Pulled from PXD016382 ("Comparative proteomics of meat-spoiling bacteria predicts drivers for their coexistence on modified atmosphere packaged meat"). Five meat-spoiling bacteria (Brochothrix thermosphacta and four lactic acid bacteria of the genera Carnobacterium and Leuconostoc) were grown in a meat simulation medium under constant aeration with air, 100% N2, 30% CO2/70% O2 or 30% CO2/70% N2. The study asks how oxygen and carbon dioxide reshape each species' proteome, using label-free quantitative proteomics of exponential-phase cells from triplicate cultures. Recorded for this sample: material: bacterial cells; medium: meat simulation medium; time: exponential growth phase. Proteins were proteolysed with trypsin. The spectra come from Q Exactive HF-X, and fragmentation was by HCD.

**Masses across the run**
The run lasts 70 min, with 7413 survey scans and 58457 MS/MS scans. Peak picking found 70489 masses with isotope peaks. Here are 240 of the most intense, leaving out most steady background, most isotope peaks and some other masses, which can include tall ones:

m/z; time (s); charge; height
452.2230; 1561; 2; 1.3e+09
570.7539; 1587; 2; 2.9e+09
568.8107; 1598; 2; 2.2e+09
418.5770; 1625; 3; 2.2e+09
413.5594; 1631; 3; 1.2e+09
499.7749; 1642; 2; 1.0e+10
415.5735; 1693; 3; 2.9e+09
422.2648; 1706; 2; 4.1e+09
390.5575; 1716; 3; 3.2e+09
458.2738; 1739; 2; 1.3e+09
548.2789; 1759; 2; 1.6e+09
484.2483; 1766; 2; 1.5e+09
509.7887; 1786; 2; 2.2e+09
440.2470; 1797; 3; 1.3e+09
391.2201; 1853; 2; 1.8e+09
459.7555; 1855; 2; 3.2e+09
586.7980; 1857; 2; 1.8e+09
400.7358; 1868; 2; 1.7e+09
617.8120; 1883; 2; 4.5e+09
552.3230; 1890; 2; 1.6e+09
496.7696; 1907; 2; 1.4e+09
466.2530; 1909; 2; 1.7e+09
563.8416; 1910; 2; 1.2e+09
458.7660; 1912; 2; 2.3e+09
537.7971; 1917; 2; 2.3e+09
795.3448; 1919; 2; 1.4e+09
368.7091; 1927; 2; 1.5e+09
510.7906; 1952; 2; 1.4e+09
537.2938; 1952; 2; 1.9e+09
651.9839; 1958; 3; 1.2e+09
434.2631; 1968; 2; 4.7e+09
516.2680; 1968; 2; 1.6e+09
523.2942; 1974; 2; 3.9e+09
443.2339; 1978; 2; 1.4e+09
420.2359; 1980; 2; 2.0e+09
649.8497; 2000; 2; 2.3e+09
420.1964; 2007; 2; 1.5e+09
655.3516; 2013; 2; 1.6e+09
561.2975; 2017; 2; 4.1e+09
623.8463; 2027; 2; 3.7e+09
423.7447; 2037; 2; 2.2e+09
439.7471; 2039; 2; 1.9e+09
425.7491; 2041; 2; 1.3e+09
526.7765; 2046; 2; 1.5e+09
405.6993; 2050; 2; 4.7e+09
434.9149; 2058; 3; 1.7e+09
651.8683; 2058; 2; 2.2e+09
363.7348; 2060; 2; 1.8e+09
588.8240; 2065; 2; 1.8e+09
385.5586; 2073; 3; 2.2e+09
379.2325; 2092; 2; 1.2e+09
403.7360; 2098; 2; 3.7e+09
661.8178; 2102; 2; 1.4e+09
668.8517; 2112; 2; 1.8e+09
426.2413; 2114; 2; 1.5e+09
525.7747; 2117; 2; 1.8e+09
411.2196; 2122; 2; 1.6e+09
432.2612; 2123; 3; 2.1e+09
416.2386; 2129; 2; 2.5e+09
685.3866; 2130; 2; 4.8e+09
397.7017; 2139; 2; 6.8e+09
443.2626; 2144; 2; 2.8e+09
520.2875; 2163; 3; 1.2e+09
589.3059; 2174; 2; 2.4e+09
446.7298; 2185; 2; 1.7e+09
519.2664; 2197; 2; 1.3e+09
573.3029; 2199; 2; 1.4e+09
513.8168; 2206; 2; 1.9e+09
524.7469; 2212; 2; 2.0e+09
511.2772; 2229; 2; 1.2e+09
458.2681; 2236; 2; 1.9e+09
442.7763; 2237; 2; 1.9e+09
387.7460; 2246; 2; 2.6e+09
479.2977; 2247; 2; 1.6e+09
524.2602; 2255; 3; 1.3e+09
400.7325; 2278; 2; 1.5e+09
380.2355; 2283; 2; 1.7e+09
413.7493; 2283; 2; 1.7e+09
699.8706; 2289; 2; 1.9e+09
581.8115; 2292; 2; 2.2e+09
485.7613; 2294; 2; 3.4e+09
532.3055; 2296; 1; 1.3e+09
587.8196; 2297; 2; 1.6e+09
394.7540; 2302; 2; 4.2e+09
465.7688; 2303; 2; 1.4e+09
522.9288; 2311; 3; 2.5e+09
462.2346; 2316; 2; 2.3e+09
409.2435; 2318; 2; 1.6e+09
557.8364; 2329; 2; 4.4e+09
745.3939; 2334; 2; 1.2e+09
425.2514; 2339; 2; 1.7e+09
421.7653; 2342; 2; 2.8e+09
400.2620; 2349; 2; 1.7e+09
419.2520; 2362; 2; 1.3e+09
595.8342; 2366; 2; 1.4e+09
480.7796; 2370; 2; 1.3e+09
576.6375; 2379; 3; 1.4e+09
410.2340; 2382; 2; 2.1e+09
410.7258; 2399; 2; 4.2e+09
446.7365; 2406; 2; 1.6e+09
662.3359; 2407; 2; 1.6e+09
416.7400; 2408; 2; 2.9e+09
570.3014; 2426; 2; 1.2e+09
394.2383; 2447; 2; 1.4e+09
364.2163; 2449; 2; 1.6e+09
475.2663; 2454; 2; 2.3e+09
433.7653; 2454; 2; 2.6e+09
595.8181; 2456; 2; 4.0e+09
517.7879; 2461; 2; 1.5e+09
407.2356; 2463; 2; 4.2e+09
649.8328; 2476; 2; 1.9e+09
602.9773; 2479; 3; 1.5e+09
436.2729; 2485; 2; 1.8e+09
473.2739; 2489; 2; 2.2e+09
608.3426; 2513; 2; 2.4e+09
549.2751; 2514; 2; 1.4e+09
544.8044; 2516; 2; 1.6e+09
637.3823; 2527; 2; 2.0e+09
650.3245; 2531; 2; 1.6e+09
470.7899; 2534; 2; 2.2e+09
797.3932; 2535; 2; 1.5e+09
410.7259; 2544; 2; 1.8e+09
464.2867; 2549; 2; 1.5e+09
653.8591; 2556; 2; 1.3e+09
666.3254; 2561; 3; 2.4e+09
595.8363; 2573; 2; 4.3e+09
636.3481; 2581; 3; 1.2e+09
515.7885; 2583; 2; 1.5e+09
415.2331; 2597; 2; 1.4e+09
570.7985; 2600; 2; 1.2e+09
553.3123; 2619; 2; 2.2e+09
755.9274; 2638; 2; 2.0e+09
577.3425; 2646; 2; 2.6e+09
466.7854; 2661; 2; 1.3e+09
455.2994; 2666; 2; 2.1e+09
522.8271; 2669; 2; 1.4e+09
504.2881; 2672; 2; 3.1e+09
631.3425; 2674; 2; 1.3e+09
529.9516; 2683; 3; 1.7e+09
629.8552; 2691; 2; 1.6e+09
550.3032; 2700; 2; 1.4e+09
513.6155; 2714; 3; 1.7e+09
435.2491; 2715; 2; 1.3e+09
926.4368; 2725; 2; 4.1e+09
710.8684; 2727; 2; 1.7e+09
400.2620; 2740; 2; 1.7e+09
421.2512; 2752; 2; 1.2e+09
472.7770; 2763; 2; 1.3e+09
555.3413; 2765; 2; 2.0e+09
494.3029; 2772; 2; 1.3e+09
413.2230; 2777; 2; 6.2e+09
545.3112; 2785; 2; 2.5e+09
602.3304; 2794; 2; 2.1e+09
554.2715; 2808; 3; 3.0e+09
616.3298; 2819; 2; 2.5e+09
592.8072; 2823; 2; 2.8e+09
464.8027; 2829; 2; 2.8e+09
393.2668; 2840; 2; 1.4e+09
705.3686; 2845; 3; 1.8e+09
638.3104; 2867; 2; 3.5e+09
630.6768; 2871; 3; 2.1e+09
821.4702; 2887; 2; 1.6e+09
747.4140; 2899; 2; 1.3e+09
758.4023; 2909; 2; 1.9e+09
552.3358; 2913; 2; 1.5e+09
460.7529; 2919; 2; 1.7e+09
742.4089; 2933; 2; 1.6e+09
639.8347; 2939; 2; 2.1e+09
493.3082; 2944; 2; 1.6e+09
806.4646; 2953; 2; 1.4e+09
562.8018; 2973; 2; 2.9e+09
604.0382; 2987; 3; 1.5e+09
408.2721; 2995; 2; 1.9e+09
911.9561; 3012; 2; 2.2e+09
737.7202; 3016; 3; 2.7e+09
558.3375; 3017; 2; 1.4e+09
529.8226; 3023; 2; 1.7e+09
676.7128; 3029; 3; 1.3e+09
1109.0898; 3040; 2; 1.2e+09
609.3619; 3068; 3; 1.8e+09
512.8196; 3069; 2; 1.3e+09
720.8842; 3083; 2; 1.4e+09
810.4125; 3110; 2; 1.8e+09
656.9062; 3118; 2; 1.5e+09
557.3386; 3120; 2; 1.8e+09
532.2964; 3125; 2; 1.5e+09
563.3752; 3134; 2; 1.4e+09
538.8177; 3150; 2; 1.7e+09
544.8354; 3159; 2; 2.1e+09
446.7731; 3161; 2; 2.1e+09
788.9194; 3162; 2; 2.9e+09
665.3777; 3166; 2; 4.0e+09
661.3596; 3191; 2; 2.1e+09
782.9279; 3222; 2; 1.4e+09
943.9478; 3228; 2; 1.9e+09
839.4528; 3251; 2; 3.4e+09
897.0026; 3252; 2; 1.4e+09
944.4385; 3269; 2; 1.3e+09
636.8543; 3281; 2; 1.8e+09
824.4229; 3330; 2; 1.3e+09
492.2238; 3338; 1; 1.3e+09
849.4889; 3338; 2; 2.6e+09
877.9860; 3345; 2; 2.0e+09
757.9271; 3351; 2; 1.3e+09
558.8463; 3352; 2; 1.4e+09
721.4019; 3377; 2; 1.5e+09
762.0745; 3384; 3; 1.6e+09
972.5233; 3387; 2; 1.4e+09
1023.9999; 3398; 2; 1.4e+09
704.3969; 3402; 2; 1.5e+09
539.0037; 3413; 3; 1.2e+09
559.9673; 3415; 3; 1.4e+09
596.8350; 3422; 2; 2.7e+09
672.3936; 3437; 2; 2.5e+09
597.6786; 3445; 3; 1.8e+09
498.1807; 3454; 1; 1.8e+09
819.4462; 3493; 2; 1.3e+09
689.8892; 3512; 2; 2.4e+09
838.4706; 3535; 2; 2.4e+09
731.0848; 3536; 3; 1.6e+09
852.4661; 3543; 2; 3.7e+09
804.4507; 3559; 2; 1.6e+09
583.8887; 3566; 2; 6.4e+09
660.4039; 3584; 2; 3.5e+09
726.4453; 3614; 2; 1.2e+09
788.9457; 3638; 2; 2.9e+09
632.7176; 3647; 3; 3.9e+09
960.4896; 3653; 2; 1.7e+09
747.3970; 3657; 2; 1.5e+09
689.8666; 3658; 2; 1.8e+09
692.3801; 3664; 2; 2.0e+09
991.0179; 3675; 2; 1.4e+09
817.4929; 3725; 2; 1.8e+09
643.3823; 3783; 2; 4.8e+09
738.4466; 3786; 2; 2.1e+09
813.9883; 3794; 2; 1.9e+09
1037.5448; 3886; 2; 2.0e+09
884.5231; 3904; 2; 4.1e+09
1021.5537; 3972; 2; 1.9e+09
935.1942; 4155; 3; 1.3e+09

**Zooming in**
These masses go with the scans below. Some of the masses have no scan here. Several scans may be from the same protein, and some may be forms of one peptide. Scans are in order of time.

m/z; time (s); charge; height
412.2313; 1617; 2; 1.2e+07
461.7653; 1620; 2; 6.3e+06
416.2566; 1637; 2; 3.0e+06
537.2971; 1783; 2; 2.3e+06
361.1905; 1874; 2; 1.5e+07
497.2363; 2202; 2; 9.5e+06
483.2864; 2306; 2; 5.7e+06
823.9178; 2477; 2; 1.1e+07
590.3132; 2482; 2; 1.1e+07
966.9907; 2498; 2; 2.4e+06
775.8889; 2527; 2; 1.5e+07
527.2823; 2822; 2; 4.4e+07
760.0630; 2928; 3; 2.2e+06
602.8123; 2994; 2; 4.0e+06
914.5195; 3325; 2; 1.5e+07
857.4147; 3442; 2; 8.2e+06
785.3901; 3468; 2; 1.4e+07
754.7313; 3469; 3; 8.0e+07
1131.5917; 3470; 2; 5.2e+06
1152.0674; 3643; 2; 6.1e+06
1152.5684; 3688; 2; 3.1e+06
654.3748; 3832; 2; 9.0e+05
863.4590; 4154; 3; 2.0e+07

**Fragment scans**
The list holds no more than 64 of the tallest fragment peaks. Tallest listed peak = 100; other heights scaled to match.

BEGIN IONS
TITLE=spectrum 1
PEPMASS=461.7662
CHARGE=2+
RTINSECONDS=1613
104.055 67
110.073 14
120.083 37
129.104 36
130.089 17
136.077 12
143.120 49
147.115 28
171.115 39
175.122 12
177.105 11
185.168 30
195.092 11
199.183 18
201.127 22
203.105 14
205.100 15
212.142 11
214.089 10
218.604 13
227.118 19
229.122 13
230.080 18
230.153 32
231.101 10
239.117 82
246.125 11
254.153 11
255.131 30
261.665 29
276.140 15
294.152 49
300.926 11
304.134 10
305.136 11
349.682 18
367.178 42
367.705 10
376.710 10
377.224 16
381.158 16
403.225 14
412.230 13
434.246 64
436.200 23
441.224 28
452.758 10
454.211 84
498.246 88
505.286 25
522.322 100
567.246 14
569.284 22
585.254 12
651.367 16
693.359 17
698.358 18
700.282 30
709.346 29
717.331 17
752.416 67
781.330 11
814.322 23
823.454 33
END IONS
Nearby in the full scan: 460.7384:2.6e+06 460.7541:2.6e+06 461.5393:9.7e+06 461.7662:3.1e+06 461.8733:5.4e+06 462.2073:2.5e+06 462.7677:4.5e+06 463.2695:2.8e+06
Ranked matches:
- VATEPHLR (confidence 99%)
Source protein: Tyrosine--tRNA ligase (tyrS, A0A1D2LXI2)
Marked peaks:
110.073: imm H
143.120: a2+
171.115: b2+
175.122: y1+
254.153: b3-H2O+
261.665: y4++
367.705: y6-H2O++
376.710: y6++
403.225: y7-H2O++
412.230: y7++
452.758: precursor-H2O++
522.322: y4+
651.367: y5+
752.416: y6+
823.454: y7+

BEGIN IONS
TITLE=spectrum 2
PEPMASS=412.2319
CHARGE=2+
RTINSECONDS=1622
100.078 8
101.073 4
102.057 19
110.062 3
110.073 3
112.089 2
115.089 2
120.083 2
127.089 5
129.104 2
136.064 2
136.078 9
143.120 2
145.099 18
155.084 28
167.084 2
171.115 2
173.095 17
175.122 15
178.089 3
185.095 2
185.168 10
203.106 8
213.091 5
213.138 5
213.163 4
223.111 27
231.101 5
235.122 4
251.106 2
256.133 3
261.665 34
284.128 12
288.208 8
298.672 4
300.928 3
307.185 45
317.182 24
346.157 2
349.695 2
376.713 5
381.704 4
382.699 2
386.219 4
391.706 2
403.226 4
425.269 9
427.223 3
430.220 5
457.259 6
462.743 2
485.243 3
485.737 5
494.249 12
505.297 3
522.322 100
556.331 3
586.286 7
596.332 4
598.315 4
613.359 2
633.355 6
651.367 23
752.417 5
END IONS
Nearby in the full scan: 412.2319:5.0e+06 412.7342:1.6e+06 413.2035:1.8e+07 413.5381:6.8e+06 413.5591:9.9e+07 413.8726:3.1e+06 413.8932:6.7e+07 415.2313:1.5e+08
Against scan 1, this peptide measures about 99.07 Da lighter. The peaks in common include scan 1's y1+, y4+, y4++, y5+, y6+ and y6++.
Ranked matches:
- ATEPHLR (confidence 99%)
Source protein: Tyrosine--tRNA ligase (tyrS, A0A1D2LXI2)
Marked peaks:
102.057: imm E
110.073: imm H
112.089: imm R-NH3
145.099: a2+
155.084: b2-H2O+
173.095: b2+
175.122: y1+
203.106: internal-TE-CO
213.091: internal-TE-H2O
231.101: internal-TE
235.122: internal-PH
261.665: y4++
284.128: b3-H2O+
288.208: y2+
317.182: y5-H2O++
376.713: y6++
403.226: precursor-H2O++
425.269: y3+
505.297: y4-NH3+
522.322: y4+
633.355: y5-H2O+
651.367: y5+
752.417: y6+

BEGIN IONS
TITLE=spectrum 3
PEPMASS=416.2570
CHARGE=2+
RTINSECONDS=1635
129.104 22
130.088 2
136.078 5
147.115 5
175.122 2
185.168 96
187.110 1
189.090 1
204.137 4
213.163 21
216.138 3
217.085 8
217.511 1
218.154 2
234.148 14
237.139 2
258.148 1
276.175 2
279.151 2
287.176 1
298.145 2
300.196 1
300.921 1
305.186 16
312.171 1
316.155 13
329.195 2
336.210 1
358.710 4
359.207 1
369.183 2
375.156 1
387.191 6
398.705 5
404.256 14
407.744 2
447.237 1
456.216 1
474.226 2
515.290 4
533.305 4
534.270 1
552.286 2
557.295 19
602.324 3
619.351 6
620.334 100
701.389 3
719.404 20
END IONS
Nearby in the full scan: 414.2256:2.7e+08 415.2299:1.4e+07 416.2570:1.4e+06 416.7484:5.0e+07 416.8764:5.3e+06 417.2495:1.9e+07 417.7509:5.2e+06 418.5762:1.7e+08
Ranked matches:
- LVGGTSVAK (confidence 75%)
Source protein: Corrinoid adenosyltransferase (pduO, A0A1D2KHX5), if the peptide is right
Marked peaks:
129.104: y1-H2O+
130.088: y1-NH3+
147.115: y1+
185.168: a2+
213.163: b2+
218.154: y2+
258.148: internal-SVA
300.196: y3-NH3+
404.256: y4+
407.744: precursor-NH3++
515.290: b6+
602.324: y7-NH3+
619.351: y7+
701.389: y8-NH3+

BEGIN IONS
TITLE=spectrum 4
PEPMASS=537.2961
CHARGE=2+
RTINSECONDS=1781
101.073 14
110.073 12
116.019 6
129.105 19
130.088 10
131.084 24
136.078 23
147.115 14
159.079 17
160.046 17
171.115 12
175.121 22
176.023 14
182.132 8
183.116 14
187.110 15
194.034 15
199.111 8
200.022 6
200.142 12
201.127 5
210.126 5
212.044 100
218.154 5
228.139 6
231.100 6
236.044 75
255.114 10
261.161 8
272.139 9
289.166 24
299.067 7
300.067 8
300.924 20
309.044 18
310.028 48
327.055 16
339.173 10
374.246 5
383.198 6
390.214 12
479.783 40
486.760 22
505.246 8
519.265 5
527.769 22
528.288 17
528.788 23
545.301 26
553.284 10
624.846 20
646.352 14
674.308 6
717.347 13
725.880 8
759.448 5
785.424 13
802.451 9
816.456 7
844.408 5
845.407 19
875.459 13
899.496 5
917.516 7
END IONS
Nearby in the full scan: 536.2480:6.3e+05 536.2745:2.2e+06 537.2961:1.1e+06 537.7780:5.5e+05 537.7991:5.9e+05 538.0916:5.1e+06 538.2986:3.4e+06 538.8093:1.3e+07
Ranked matches:
- DRLAISENR (confidence 99%)
Source protein: Putative luciferase-like monooxygenase (BTBSAS_50125, A0A2X0Q3B7)
Marked peaks:
175.121: y1+
255.114: b2-NH3+
272.139: b2+
289.166: y2+
479.783: y8++
505.246: y4+
528.288: precursor-H2O++
528.788: precursor-NH3++
785.424: b7+
802.451: y7+

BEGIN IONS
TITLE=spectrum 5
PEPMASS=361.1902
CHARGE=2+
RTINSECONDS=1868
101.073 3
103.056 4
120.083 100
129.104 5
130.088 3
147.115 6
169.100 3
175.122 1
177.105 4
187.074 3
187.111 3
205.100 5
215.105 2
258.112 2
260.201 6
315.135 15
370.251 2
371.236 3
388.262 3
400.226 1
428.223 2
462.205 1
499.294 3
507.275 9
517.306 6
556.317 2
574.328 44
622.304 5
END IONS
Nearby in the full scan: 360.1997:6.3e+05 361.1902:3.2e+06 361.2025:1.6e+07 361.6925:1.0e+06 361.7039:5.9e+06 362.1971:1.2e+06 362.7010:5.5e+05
Ranked matches: unassigned

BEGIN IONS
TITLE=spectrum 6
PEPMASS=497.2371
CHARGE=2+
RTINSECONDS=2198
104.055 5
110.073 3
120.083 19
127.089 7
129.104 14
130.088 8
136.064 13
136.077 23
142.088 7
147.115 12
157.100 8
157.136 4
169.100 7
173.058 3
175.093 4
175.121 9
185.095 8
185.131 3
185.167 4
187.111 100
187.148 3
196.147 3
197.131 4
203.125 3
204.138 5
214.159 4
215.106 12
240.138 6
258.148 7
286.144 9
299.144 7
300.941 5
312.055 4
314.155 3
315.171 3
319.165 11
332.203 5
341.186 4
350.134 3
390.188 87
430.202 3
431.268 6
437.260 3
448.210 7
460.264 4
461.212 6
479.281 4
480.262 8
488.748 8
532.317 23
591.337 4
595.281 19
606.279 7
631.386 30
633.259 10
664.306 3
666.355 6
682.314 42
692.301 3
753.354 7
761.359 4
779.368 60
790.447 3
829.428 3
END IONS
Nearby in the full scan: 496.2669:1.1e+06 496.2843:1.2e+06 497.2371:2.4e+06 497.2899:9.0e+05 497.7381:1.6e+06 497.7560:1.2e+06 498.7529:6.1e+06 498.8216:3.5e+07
Ranked matches:
- DVPSFEGDK (confidence 99%)
Source protein: Tyrosine--tRNA ligase (tyrS, A0A1D2LXI2)
Marked peaks:
120.083: imm F
129.104: y1-H2O+
130.088: y1-NH3+
147.115: y1+
157.100: internal-PS-CO
173.058: internal-GD
185.095: internal-PS
187.111: a2+
197.131: internal-VP
215.106: b2+
319.165: y3+
390.188: y7++
430.202: y4-H2O+
448.210: y4+
461.212: internal-PSFE
595.281: y5+
633.259: internal-PSFEGD
664.306: y6-H2O+
682.314: y6+
761.359: y7-H2O+
779.368: y7+

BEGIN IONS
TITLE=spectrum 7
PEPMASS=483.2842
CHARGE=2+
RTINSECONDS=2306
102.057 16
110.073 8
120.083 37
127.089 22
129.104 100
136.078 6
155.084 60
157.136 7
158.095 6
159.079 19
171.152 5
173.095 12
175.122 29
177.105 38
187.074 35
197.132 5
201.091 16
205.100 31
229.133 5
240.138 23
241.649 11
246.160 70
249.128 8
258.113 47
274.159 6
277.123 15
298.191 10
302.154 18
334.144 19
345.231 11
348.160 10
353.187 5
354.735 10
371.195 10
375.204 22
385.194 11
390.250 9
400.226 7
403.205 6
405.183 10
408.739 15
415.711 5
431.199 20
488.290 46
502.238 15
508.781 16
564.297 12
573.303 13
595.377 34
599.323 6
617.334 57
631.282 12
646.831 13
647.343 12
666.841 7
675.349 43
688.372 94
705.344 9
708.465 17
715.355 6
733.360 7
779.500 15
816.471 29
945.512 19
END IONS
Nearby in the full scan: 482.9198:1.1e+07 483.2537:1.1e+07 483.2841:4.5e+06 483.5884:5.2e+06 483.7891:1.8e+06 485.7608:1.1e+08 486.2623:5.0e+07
Ranked matches:
- DAALLHVAR (confidence 90%)
Source protein: Corrinoid adenosyltransferase (pduO, A0A1D2KHX5)
Marked peaks:
110.073: imm H
158.095: y1-NH3+
159.079: a2+
175.122: y1+
187.074: b2+
229.133: y2-NH3+
241.649: y4++
246.160: y2+
258.113: b3+
298.191: y5++
345.231: y3+
353.187: b4-H2O+
354.735: y6++
371.195: b4+
390.250: y7++
595.377: y5+
708.465: y6+
779.500: y7+

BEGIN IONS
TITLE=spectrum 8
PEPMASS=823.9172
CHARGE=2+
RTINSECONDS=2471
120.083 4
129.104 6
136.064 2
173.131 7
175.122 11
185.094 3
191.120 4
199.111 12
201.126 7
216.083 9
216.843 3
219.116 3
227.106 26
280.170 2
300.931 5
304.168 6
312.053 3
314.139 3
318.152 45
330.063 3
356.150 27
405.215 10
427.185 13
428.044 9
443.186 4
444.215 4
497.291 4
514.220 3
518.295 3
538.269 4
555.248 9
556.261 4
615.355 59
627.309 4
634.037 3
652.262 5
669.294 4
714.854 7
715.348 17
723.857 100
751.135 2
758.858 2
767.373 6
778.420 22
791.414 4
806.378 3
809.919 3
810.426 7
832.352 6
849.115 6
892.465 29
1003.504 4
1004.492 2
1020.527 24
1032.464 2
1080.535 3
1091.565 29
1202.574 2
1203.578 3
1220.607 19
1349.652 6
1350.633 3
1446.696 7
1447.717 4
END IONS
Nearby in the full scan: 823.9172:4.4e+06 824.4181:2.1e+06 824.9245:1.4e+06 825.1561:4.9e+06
Ranked matches:
- LSPEEAQNYPLTER (confidence 99%)
Source protein: Putative luciferase-like monooxygenase (BTBSAS_50125, A0A2X0Q3B7)
Marked peaks:
173.131: a2+
175.122: y1+
185.094: internal-SP
199.111: internal-PE-CO
201.126: b2+
227.106: internal-PE
280.170: b3-H2O+
304.168: y2+
314.139: internal-SPE
356.150: internal-PEE
405.215: y3+
443.186: internal-SPEE
518.295: y4+
555.248: internal-PEEAQ
615.355: y5+
627.309: b6+
669.294: internal-PEEAQN
714.854: y12-H2O++
715.348: y12-NH3++
723.857: y12++
758.858: y13-NH3++
767.373: y13++
778.420: y6+
892.465: y7+
1003.504: y8-NH3+
1020.527: y8+
1091.565: y9+
1203.578: y10-NH3+
1220.607: y10+
1349.652: y11+
1446.696: y12+

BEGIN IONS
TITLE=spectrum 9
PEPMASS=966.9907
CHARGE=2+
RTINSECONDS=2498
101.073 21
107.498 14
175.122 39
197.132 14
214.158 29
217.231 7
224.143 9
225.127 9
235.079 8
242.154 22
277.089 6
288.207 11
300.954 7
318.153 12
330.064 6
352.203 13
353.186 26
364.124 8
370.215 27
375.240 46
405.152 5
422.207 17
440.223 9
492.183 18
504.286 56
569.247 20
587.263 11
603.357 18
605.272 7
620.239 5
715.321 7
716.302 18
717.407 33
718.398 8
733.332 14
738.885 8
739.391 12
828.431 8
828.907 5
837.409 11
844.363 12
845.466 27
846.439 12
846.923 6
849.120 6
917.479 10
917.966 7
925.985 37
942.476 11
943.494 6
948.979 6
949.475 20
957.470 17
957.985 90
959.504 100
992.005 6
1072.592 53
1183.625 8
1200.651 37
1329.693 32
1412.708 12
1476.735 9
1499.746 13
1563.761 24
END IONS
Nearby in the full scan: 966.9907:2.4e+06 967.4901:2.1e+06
Ranked matches:
- QLQSM(+15.99)EQINQNVESLR (confidence 99%)
Source protein: Tyrosine--tRNA ligase (tyrS, A0A1D2LXI2)
Marked peaks:
101.073: a1+
175.122: y1+
214.158: a2+
224.143: b2-H2O+
225.127: b2-NH3+
235.079: internal-SM(+15.99)
242.154: b2+
277.089: internal-M(+15.99)E
288.207: y2+
352.203: b3-H2O+
353.186: b3-NH3+
364.124: internal-SM(+15.99)E
370.215: b3+
375.240: y3+
405.152: internal-M(+15.99)EQ
440.223: b4-NH3+
492.183: internal-QSM(+15.99)E
504.286: y4+
587.263: b5-NH3+
603.357: y5+
715.321: b6-H2O+
716.302: b6-NH3+
717.407: y6+
733.332: b6+
828.431: y7-NH3+
837.409: y14-H2O++
844.363: b7-NH3+
845.466: y7+
942.476: y8-NH3+
957.985: precursor-H2O++
959.504: y8+
1072.592: y9+
1183.625: y10-NH3+
1200.651: y10+
1329.693: y11+
1476.735: y12+
1563.761: y13+

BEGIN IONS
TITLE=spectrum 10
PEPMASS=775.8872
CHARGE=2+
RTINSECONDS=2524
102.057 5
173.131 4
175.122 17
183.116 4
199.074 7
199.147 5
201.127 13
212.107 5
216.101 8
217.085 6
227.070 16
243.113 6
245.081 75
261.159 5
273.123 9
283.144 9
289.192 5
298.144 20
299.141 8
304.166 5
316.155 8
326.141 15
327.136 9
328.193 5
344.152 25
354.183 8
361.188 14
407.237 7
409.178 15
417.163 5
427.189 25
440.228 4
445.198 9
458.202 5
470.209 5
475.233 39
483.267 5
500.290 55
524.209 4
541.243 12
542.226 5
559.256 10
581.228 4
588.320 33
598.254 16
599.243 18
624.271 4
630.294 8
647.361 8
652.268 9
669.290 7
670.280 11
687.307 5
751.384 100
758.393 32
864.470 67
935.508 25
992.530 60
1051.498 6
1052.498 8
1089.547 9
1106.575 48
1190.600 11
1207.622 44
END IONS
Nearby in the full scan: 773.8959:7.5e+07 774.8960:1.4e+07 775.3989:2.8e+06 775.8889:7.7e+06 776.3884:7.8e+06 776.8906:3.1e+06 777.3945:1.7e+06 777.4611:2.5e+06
Ranked matches:
- EDVTNGAIYINGER (confidence 99%)
Source protein: Tyrosine--tRNA ligase (tyrS, A0A1D2LXI2)
Marked peaks:
102.057: a1+
173.131: internal-VT-CO
175.122: y1+
183.116: internal-VT-H2O
201.127: internal-VT
216.101: internal-TN
217.085: a2+
227.070: b2-H2O+
243.113: internal-NGA
245.081: b2+
273.123: internal-TNG
304.166: y2+
316.155: a3+
326.141: b3-H2O+
344.152: b3+
361.188: y3+
427.189: b4-H2O+
445.198: b4+
458.202: y4-NH3+
475.233: y4+
588.320: y5+
598.254: b6-H2O+
599.243: b6-NH3+
669.290: b7-H2O+
670.280: b7-NH3+
687.307: b7+
751.384: y6+
864.470: y7+
935.508: y8+
992.530: y9+
1089.547: y10-NH3+
1106.575: y10+
1190.600: y11-NH3+
1207.622: y11+

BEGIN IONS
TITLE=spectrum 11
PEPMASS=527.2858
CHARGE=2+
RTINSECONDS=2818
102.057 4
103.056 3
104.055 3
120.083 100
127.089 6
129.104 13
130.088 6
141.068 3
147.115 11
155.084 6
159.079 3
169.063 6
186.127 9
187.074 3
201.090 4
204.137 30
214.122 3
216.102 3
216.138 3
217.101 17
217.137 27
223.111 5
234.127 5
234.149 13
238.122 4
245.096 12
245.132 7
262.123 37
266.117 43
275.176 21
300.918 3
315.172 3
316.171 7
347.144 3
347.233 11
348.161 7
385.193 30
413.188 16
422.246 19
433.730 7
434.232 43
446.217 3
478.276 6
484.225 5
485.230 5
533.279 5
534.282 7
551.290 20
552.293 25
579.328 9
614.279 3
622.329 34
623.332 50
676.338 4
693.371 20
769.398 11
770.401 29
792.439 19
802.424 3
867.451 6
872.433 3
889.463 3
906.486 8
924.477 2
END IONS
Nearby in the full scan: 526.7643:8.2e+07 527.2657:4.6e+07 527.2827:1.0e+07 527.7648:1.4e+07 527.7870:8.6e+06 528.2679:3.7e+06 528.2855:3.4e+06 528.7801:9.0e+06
Ranked matches:
- FNVNTMLSK (confidence 90%)
Source protein: Tyrosine--tRNA ligase (tyrS, A0A1D2LXI2)
Marked peaks:
104.055: imm M
120.083: imm F
129.104: y1-H2O+
130.088: y1-NH3+
147.115: y1+
216.138: y2-H2O+
234.127: a2+
234.149: y2+
245.096: b2-NH3+
262.123: b2+
315.172: internal-VNT
347.144: internal-NTM
347.233: y3+
478.276: y4+
579.328: y5+
676.338: y6-NH3+
693.371: y6+
792.439: y7+
889.463: y8-NH3+
906.486: y8+
Looks chimeric with: EGPFAEFAGK (2+, m/z 526.76): b2+ 187.074, y2+ 204.137, y3+ 275.176, y4+ 422.246, y5+ 551.290, y6+ 622.329, y7+ 769.398

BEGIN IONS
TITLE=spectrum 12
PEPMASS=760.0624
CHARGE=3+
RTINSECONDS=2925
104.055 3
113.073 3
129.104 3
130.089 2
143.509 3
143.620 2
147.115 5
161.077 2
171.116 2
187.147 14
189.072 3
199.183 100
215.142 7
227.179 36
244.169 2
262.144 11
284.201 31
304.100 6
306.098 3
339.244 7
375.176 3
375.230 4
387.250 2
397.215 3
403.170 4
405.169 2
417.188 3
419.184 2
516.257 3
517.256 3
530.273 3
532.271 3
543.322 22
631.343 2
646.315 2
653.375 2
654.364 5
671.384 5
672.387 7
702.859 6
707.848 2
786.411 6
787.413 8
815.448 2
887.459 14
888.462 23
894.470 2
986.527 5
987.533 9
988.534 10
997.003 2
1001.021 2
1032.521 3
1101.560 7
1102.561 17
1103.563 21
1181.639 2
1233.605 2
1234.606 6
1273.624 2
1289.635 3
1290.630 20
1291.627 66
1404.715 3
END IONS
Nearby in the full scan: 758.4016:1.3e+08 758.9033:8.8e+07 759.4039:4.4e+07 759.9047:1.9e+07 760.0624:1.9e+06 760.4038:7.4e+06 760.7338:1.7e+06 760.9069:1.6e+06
Ranked matches:
- TLASEM(+15.99)TTFVHSQAALDQAIK (confidence 90%)
Source protein: Tyrosine--tRNA ligase (tyrS, A0A1D2LXI2)
Marked peaks:
104.055: imm M
129.104: y1-H2O+
130.089: y1-NH3+
147.115: y1+
187.147: a2+
215.142: b2+
815.448: y15++
997.003: y18++
1032.521: y19++
1181.639: y11+
1234.606: b11+

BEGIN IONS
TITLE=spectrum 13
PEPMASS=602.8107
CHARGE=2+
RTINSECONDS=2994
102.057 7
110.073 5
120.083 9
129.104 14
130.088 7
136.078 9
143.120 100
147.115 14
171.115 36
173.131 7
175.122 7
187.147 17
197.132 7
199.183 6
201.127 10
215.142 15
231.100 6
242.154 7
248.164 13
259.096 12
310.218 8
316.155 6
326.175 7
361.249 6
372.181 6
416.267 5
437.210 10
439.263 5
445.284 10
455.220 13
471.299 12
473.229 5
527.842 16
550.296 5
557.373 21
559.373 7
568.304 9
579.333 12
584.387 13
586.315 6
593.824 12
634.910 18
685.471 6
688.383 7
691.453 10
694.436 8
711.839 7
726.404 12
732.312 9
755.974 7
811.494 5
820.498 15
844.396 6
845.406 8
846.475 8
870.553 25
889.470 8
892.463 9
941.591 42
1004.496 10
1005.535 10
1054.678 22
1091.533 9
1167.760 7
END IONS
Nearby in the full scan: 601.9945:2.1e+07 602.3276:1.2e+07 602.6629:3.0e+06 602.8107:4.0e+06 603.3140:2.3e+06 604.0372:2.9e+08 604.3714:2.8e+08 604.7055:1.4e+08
Ranked matches:
- LSDYFYAVAR (confidence 90%)
Source protein: Corrinoid adenosyltransferase (pduO, A0A1D2KHX5)
Marked peaks:
120.083: imm F
136.078: imm Y
173.131: a2+
175.122: y1+
201.127: b2+
316.155: b3+
416.267: y4+
579.333: y5+
726.404: y6+
889.470: y7+
1004.496: y8+
1091.533: y9+

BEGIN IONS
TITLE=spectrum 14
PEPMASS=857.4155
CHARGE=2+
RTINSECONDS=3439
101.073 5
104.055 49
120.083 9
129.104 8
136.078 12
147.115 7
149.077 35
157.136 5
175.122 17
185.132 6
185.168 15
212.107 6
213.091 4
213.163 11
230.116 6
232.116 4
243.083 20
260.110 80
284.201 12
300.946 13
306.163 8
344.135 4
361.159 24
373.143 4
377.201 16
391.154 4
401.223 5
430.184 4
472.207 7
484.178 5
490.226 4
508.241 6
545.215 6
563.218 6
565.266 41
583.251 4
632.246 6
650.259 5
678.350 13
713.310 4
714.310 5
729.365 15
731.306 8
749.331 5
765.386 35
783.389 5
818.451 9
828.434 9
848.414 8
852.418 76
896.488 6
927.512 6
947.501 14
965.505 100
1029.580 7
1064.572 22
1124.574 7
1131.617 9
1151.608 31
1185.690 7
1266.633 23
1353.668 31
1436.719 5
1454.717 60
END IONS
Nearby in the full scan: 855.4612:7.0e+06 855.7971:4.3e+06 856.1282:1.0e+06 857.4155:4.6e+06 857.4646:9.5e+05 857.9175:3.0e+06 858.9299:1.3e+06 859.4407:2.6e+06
Ranked matches:
- MQTSDSVLSSIGMAMR (confidence 99%)
Source protein: K-turn RNA binding protein (rulQ, A0A1D2KQW7)
Marked peaks:
101.073: imm Q
104.055: imm M
175.122: y1+
185.168: internal-VL-CO
212.107: internal-QT-H2O
213.163: internal-VL
230.116: internal-QT
232.116: a2+
243.083: b2-NH3+
260.110: b2+
306.163: y2+
344.135: b3-NH3+
361.159: b3+
377.201: y3+
391.154: internal-TSDS
430.184: b4-H2O+
508.241: y4+
563.218: b5+
565.266: y5+
632.246: b6-H2O+
650.259: b6+
678.350: y6+
731.306: b7-H2O+
765.386: y7+
848.414: precursor-H2O++
852.418: y8+
947.501: y9-H2O+
965.505: y9+
1064.572: y10+
1151.608: y11+
1266.633: y12+
1353.668: y13+
1436.719: y14-H2O+
1454.717: y14+

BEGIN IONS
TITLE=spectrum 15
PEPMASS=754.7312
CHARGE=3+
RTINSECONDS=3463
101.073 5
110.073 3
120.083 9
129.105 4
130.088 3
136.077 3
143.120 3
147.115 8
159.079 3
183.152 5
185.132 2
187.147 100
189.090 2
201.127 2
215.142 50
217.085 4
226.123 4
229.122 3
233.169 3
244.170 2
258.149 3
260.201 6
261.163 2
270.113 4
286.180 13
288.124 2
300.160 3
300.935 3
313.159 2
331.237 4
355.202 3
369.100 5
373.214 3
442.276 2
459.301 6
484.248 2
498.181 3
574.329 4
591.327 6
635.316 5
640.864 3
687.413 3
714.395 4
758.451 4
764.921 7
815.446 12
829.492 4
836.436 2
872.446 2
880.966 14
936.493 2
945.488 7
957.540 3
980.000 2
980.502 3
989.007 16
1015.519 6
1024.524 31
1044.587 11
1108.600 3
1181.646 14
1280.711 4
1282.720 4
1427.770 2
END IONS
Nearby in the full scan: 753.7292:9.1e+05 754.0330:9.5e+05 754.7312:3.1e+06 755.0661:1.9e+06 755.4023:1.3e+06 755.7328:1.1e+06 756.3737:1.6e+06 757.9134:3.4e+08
Against scan 12, this peptide measures about 15.99 Da lighter. Shared peaks include scan 12's b2+, y1+, y11+ and y15++. Shifted by that mass, divided by the ion's charge: scan 12's y18++ to 989.007, y19++ to 1024.524.
Ranked matches:
- TLASEMTTFVHSQAALDQAIK (confidence 99%)
Source protein: Tyrosine--tRNA ligase (tyrS, A0A1D2LXI2)
Marked peaks:
101.073: imm Q
110.073: imm H
120.083: imm F
129.105: y1-H2O+
130.088: y1-NH3+
147.115: y1+
159.079: internal-AS
185.132: internal-LA
187.147: a2+
189.090: internal-SE-CO
201.127: internal-LD-CO
215.142: b2+
217.085: internal-SE
229.122: internal-LD
260.201: y2+
270.113: internal-ASE-H2O
286.180: b3+
288.124: internal-ASE
300.160: internal-ALD
331.237: y3+
355.202: b4-H2O+
373.214: b4+
442.276: y4-NH3+
459.301: y4+
484.248: b5-H2O+
574.329: y5+
591.327: y11++
640.864: y12++
687.413: y6+
714.395: y13++
758.451: y7+
764.921: y14++
815.446: y15++
829.492: y8+
872.446: y16-NH3++
880.966: y16++
936.493: y17-H2O++
945.488: y17++
980.000: y18-H2O++
980.502: y18-NH3++
989.007: y18++
1015.519: y19-H2O++
1024.524: y19++
1044.587: y10+
1181.646: y11+
1280.711: y12+
1427.770: y13+

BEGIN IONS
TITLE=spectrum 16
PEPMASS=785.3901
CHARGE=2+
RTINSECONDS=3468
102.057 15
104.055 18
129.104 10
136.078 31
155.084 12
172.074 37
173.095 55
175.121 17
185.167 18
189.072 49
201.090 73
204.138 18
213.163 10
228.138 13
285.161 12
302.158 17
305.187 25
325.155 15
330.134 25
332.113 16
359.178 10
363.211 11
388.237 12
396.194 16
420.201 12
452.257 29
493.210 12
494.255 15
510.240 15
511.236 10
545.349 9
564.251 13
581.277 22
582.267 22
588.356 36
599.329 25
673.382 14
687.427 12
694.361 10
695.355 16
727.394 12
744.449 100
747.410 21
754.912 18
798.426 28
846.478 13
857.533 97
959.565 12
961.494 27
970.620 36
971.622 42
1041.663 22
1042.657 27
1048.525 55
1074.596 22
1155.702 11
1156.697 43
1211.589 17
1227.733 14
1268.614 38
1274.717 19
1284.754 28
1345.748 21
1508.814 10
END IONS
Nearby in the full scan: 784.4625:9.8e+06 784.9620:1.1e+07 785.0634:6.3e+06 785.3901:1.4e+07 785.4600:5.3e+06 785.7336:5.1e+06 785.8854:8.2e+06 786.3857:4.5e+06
Ranked matches:
- MGLGYSYAQFFTGK (confidence 99%)
Source protein: Putative luciferase-like monooxygenase (BTBSAS_50125, A0A2X0Q3B7)
Marked peaks:
104.055: imm M
129.104: y1-H2O+
136.078: imm Y
189.072: b2+
204.138: y2+
228.138: internal-GLG
302.158: b3+
305.187: y3+
359.178: b4+
452.257: y4+
510.240: internal-YAQF
599.329: y5+
727.394: y6+
798.426: y7+
961.494: y8+
1048.525: y9+
1211.589: y10+
1268.614: y11+
Looks chimeric with: GNLGANAILGVSIAAAR (2+, m/z 784.46): b2+ 172.074, y1+ 175.121, b3+ 285.161, y4+ 388.237, y6+ 588.356, y7+ 687.427, y8+ 744.449, y9+ 857.533, y10+ 970.620, y11+ 1041.663, y12+ 1155.702

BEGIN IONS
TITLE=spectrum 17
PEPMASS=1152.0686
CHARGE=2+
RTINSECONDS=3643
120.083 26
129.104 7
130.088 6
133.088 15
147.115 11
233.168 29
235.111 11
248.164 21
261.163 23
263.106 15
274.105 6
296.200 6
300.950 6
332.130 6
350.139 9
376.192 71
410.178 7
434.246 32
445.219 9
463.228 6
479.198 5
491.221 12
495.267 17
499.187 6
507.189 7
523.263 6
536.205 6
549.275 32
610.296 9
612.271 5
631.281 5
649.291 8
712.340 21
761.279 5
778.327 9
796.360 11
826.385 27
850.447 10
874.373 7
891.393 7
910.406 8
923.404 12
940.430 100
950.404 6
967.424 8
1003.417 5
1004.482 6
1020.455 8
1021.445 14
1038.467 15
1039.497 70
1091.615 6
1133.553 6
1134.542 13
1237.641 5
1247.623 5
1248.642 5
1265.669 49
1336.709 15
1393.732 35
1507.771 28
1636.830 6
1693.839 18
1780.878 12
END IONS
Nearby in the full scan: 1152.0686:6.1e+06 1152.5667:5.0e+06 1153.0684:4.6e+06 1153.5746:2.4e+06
Ranked matches:
- LFDFSGENGAILVNNYDWTK (confidence 99%)
Source protein: Tyrosine--tRNA ligase (tyrS, A0A1D2LXI2)
Marked peaks:
120.083: imm F
129.104: y1-H2O+
130.088: y1-NH3+
147.115: y1+
233.168: a2+
235.111: internal-FS
248.164: y2+
261.163: b2+
263.106: internal-FD
274.105: internal-SGE
332.130: internal-DFS-H2O
350.139: internal-DFS
376.192: b3+
410.178: internal-FDF
434.246: y3+
495.267: a4+
507.189: internal-NNYD
523.263: b4+
549.275: y4+
610.296: b5+
712.340: y5+
796.360: b7+
826.385: y6+
910.406: b8+
923.404: y7-NH3+
940.430: y7+
950.404: b9-NH3+
967.424: b9+
1020.455: b10-H2O+
1021.445: b10-NH3+
1038.467: b10+
1039.497: y8+
1133.553: b11-H2O+
1247.623: b12-NH3+
1248.642: y10-NH3+
1265.669: y10+
1336.709: y11+
1393.732: y12+
1507.771: y13+
1636.830: y14+
1693.839: y15+
1780.878: y16+

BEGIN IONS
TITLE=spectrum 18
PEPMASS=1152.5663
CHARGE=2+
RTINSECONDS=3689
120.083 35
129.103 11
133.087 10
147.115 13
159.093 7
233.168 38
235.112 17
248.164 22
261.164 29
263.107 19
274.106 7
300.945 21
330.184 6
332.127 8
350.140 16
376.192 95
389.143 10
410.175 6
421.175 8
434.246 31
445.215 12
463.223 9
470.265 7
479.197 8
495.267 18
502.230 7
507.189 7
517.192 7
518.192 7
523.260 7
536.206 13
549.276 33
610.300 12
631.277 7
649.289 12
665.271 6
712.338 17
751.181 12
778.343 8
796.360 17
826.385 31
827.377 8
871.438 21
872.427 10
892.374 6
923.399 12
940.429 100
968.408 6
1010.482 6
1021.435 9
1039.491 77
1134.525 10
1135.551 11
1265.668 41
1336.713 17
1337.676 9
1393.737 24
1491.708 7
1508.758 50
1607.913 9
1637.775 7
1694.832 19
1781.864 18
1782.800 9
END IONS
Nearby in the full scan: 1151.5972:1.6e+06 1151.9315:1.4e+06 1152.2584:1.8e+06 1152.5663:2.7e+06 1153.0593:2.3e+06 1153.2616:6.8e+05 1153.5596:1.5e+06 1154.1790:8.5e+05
Against scan 17, the neutral mass is about 1.00 Da heavier. Shared peaks include scan 17's y4+, y5+, y6+, y7+, y8+, y10+, y11+ and y12+. Moved by the same mass: that scan's b9+ to 968.408, y13+ to 1508.758, y15+ to 1694.832, y16+ to 1781.864.
Ranked matches:
- LFDFSGEN(+0.98)GAILVNNYDWTK (confidence 99%)
Source protein: Tyrosine--tRNA ligase (tyrS, A0A1D2LXI2)
Marked peaks:
120.083: imm F
129.103: y1-H2O+
147.115: y1+
159.093: imm W
233.168: a2+
235.112: internal-FS
248.164: y2+
261.164: b2+
263.107: internal-FD
274.106: internal-SGE
332.127: internal-DFS-H2O
350.140: internal-DFS
376.192: b3+
410.175: internal-FDF
421.175: internal-FSGE
434.246: y3+
495.267: a4+
507.189: internal-NNYD
523.260: b4+
549.276: y4+
610.300: b5+
712.338: y5+
778.343: b7-H2O+
796.360: b7+
826.385: y6+
923.399: y7-NH3+
940.429: y7+
968.408: b9+
1021.435: b10-H2O+
1039.491: y8+
1134.525: b11-H2O+
1135.551: y9-NH3+
1265.668: y10+
1336.713: y11+
1393.737: y12+
1508.758: y13+
1694.832: y15+
1781.864: y16+

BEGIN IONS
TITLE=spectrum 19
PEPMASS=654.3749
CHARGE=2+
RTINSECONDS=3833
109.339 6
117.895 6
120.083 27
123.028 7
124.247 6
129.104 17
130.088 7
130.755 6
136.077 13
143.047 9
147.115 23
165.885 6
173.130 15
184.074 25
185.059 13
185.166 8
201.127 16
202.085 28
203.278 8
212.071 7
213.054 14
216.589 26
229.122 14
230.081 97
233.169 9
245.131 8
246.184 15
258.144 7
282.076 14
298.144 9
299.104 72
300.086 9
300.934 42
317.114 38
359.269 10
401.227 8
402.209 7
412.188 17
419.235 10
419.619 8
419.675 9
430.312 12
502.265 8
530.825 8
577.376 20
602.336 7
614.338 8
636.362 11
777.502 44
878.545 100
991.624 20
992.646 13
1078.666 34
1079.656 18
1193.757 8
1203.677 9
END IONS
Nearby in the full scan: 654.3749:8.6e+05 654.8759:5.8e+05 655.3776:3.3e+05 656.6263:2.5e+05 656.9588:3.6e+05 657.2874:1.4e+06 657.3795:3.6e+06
Ranked matches:
- NDSLTSLFALVK (confidence 99%)
Source protein: HTH araC/xylS-type domain-containing protein (CNY62_05685, A0A1D2LGH7)
Marked peaks:
120.083: imm F
129.104: y1-H2O+
130.088: y1-NH3+
147.115: y1+
173.130: internal-SL-CO
201.127: internal-SL
202.085: a2+
212.071: b2-H2O+
213.054: b2-NH3+
230.081: b2+
246.184: y2+
299.104: b3-H2O+
300.086: b3-NH3+
317.114: b3+
359.269: y3+
412.188: b4-H2O+
419.235: internal-SLFA
430.312: y4+
530.825: y10-H2O++
577.376: y5+
777.502: y7+
878.545: y8+
991.624: y9+
1078.666: y10+

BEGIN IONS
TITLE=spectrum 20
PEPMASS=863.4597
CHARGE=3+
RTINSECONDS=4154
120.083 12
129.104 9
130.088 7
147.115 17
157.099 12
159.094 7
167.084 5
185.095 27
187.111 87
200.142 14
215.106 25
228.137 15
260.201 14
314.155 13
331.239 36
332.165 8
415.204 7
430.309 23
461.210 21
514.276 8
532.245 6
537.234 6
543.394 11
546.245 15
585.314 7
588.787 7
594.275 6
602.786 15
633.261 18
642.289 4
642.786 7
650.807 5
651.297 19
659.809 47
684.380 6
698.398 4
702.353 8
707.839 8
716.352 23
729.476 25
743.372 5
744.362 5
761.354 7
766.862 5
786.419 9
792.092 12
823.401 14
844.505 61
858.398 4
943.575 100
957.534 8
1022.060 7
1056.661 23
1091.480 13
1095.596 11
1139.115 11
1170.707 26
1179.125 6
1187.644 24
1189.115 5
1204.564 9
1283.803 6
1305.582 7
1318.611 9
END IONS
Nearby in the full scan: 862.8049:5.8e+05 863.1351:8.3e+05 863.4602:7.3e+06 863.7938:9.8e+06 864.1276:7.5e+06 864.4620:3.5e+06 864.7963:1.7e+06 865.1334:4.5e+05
Compared with scan 6, the neutral mass is about 1594.90 Da heavier. Recurring here: scan 6's b2+ and y1+. Moved by the same mass, divided by the ion's charge: that scan's y7++ to 1187.644 (y21++ here).
Ranked matches:
- DVPSFEGDKNSELNIVDWLVALK (confidence 99%)
Source protein: Tyrosine--tRNA ligase (tyrS, A0A1D2LXI2)
Marked peaks:
120.083: imm F
129.104: y1-H2O+
130.088: y1-NH3+
147.115: y1+
157.099: internal-PS-CO
159.094: imm W
167.084: internal-PS-H2O
185.095: internal-PS
187.111: a2+
200.142: internal-LN-CO
215.106: b2+
228.137: internal-LN
260.201: y2+
314.155: internal-PSF-H2O
331.239: y3+
332.165: internal-PSF
415.204: internal-DWL
430.309: y4+
461.210: internal-PSFE
514.276: internal-IVDW
543.394: y5+
633.261: internal-PSFEGD
729.476: y6+
766.862: b14++
792.092: y21+++
823.401: b15++
844.505: y7+
943.575: y8+
957.534: y17++
1022.060: y18++
1056.661: y9+
1095.596: y19++
1139.115: y20++
1170.707: y10+
1179.125: y21-NH3++
1187.644: y21++
1305.582: b12+

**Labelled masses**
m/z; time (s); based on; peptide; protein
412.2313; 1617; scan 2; ATEPHLR; tyrS
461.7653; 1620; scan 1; VATEPHLR; tyrS
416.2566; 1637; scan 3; LVGGTSVAK (uncertain); pduO, if the peptide is right
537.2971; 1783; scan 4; DRLAISENR; Putative luciferase-like monooxygenase (A0A2X0Q3B7)
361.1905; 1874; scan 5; unlabelled; -
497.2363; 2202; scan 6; DVPSFEGDK; tyrS
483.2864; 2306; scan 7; DAALLHVAR; pduO
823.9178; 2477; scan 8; LSPEEAQNYPLTER; Putative luciferase-like monooxygenase (A0A2X0Q3B7)
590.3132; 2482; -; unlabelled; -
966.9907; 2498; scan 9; QLQSM(+15.99)EQINQNVESLR; tyrS
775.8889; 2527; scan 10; EDVTNGAIYINGER; tyrS
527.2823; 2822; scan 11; FNVNTMLSK; tyrS
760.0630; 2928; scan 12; TLASEM(+15.99)TTFVHSQAALDQAIK; tyrS
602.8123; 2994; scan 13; LSDYFYAVAR; pduO
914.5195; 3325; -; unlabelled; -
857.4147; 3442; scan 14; MQTSDSVLSSIGMAMR; rulQ
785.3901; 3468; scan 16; MGLGYSYAQFFTGK; Putative luciferase-like monooxygenase (A0A2X0Q3B7)
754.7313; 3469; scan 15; TLASEMTTFVHSQAALDQAIK; tyrS
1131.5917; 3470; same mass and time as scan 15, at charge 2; TLASEMTTFVHSQAALDQAIK; tyrS
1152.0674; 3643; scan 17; LFDFSGENGAILVNNYDWTK; tyrS
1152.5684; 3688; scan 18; LFDFSGEN(+0.98)GAILVNNYDWTK; tyrS
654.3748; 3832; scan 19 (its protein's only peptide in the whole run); NDSLTSLFALVK; HTH araC/xylS-type domain-containing protein (A0A1D2LGH7) (rests on one peptide)
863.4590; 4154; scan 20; DVPSFEGDKNSELNIVDWLVALK; tyrS

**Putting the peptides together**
- Scans 1, 2, 6, 9, 10, 11, 12, 15, 17, 18 and 20: 9 peptides of Tyrosine--tRNA ligase (tyrS, A0A1D2LXI2). These scans cover residues 87-102, 108-127, 142-150, 285-292, 297-317, 341-363 and 373-386 of its 420 residues.
- Scans 4, 8 and 16: 3 peptides of Putative luciferase-like monooxygenase (BTBSAS_50125, A0A2X0Q3B7). These scans cover residues 182-195 and 257-279 of its 332 residues.
- Scans 7 and 13: 2 peptides of Corrinoid adenosyltransferase (pduO, A0A1D2KHX5). These scans cover residues 117-125 and 155-164 of its 187 residues. Scan 3 may belong here too.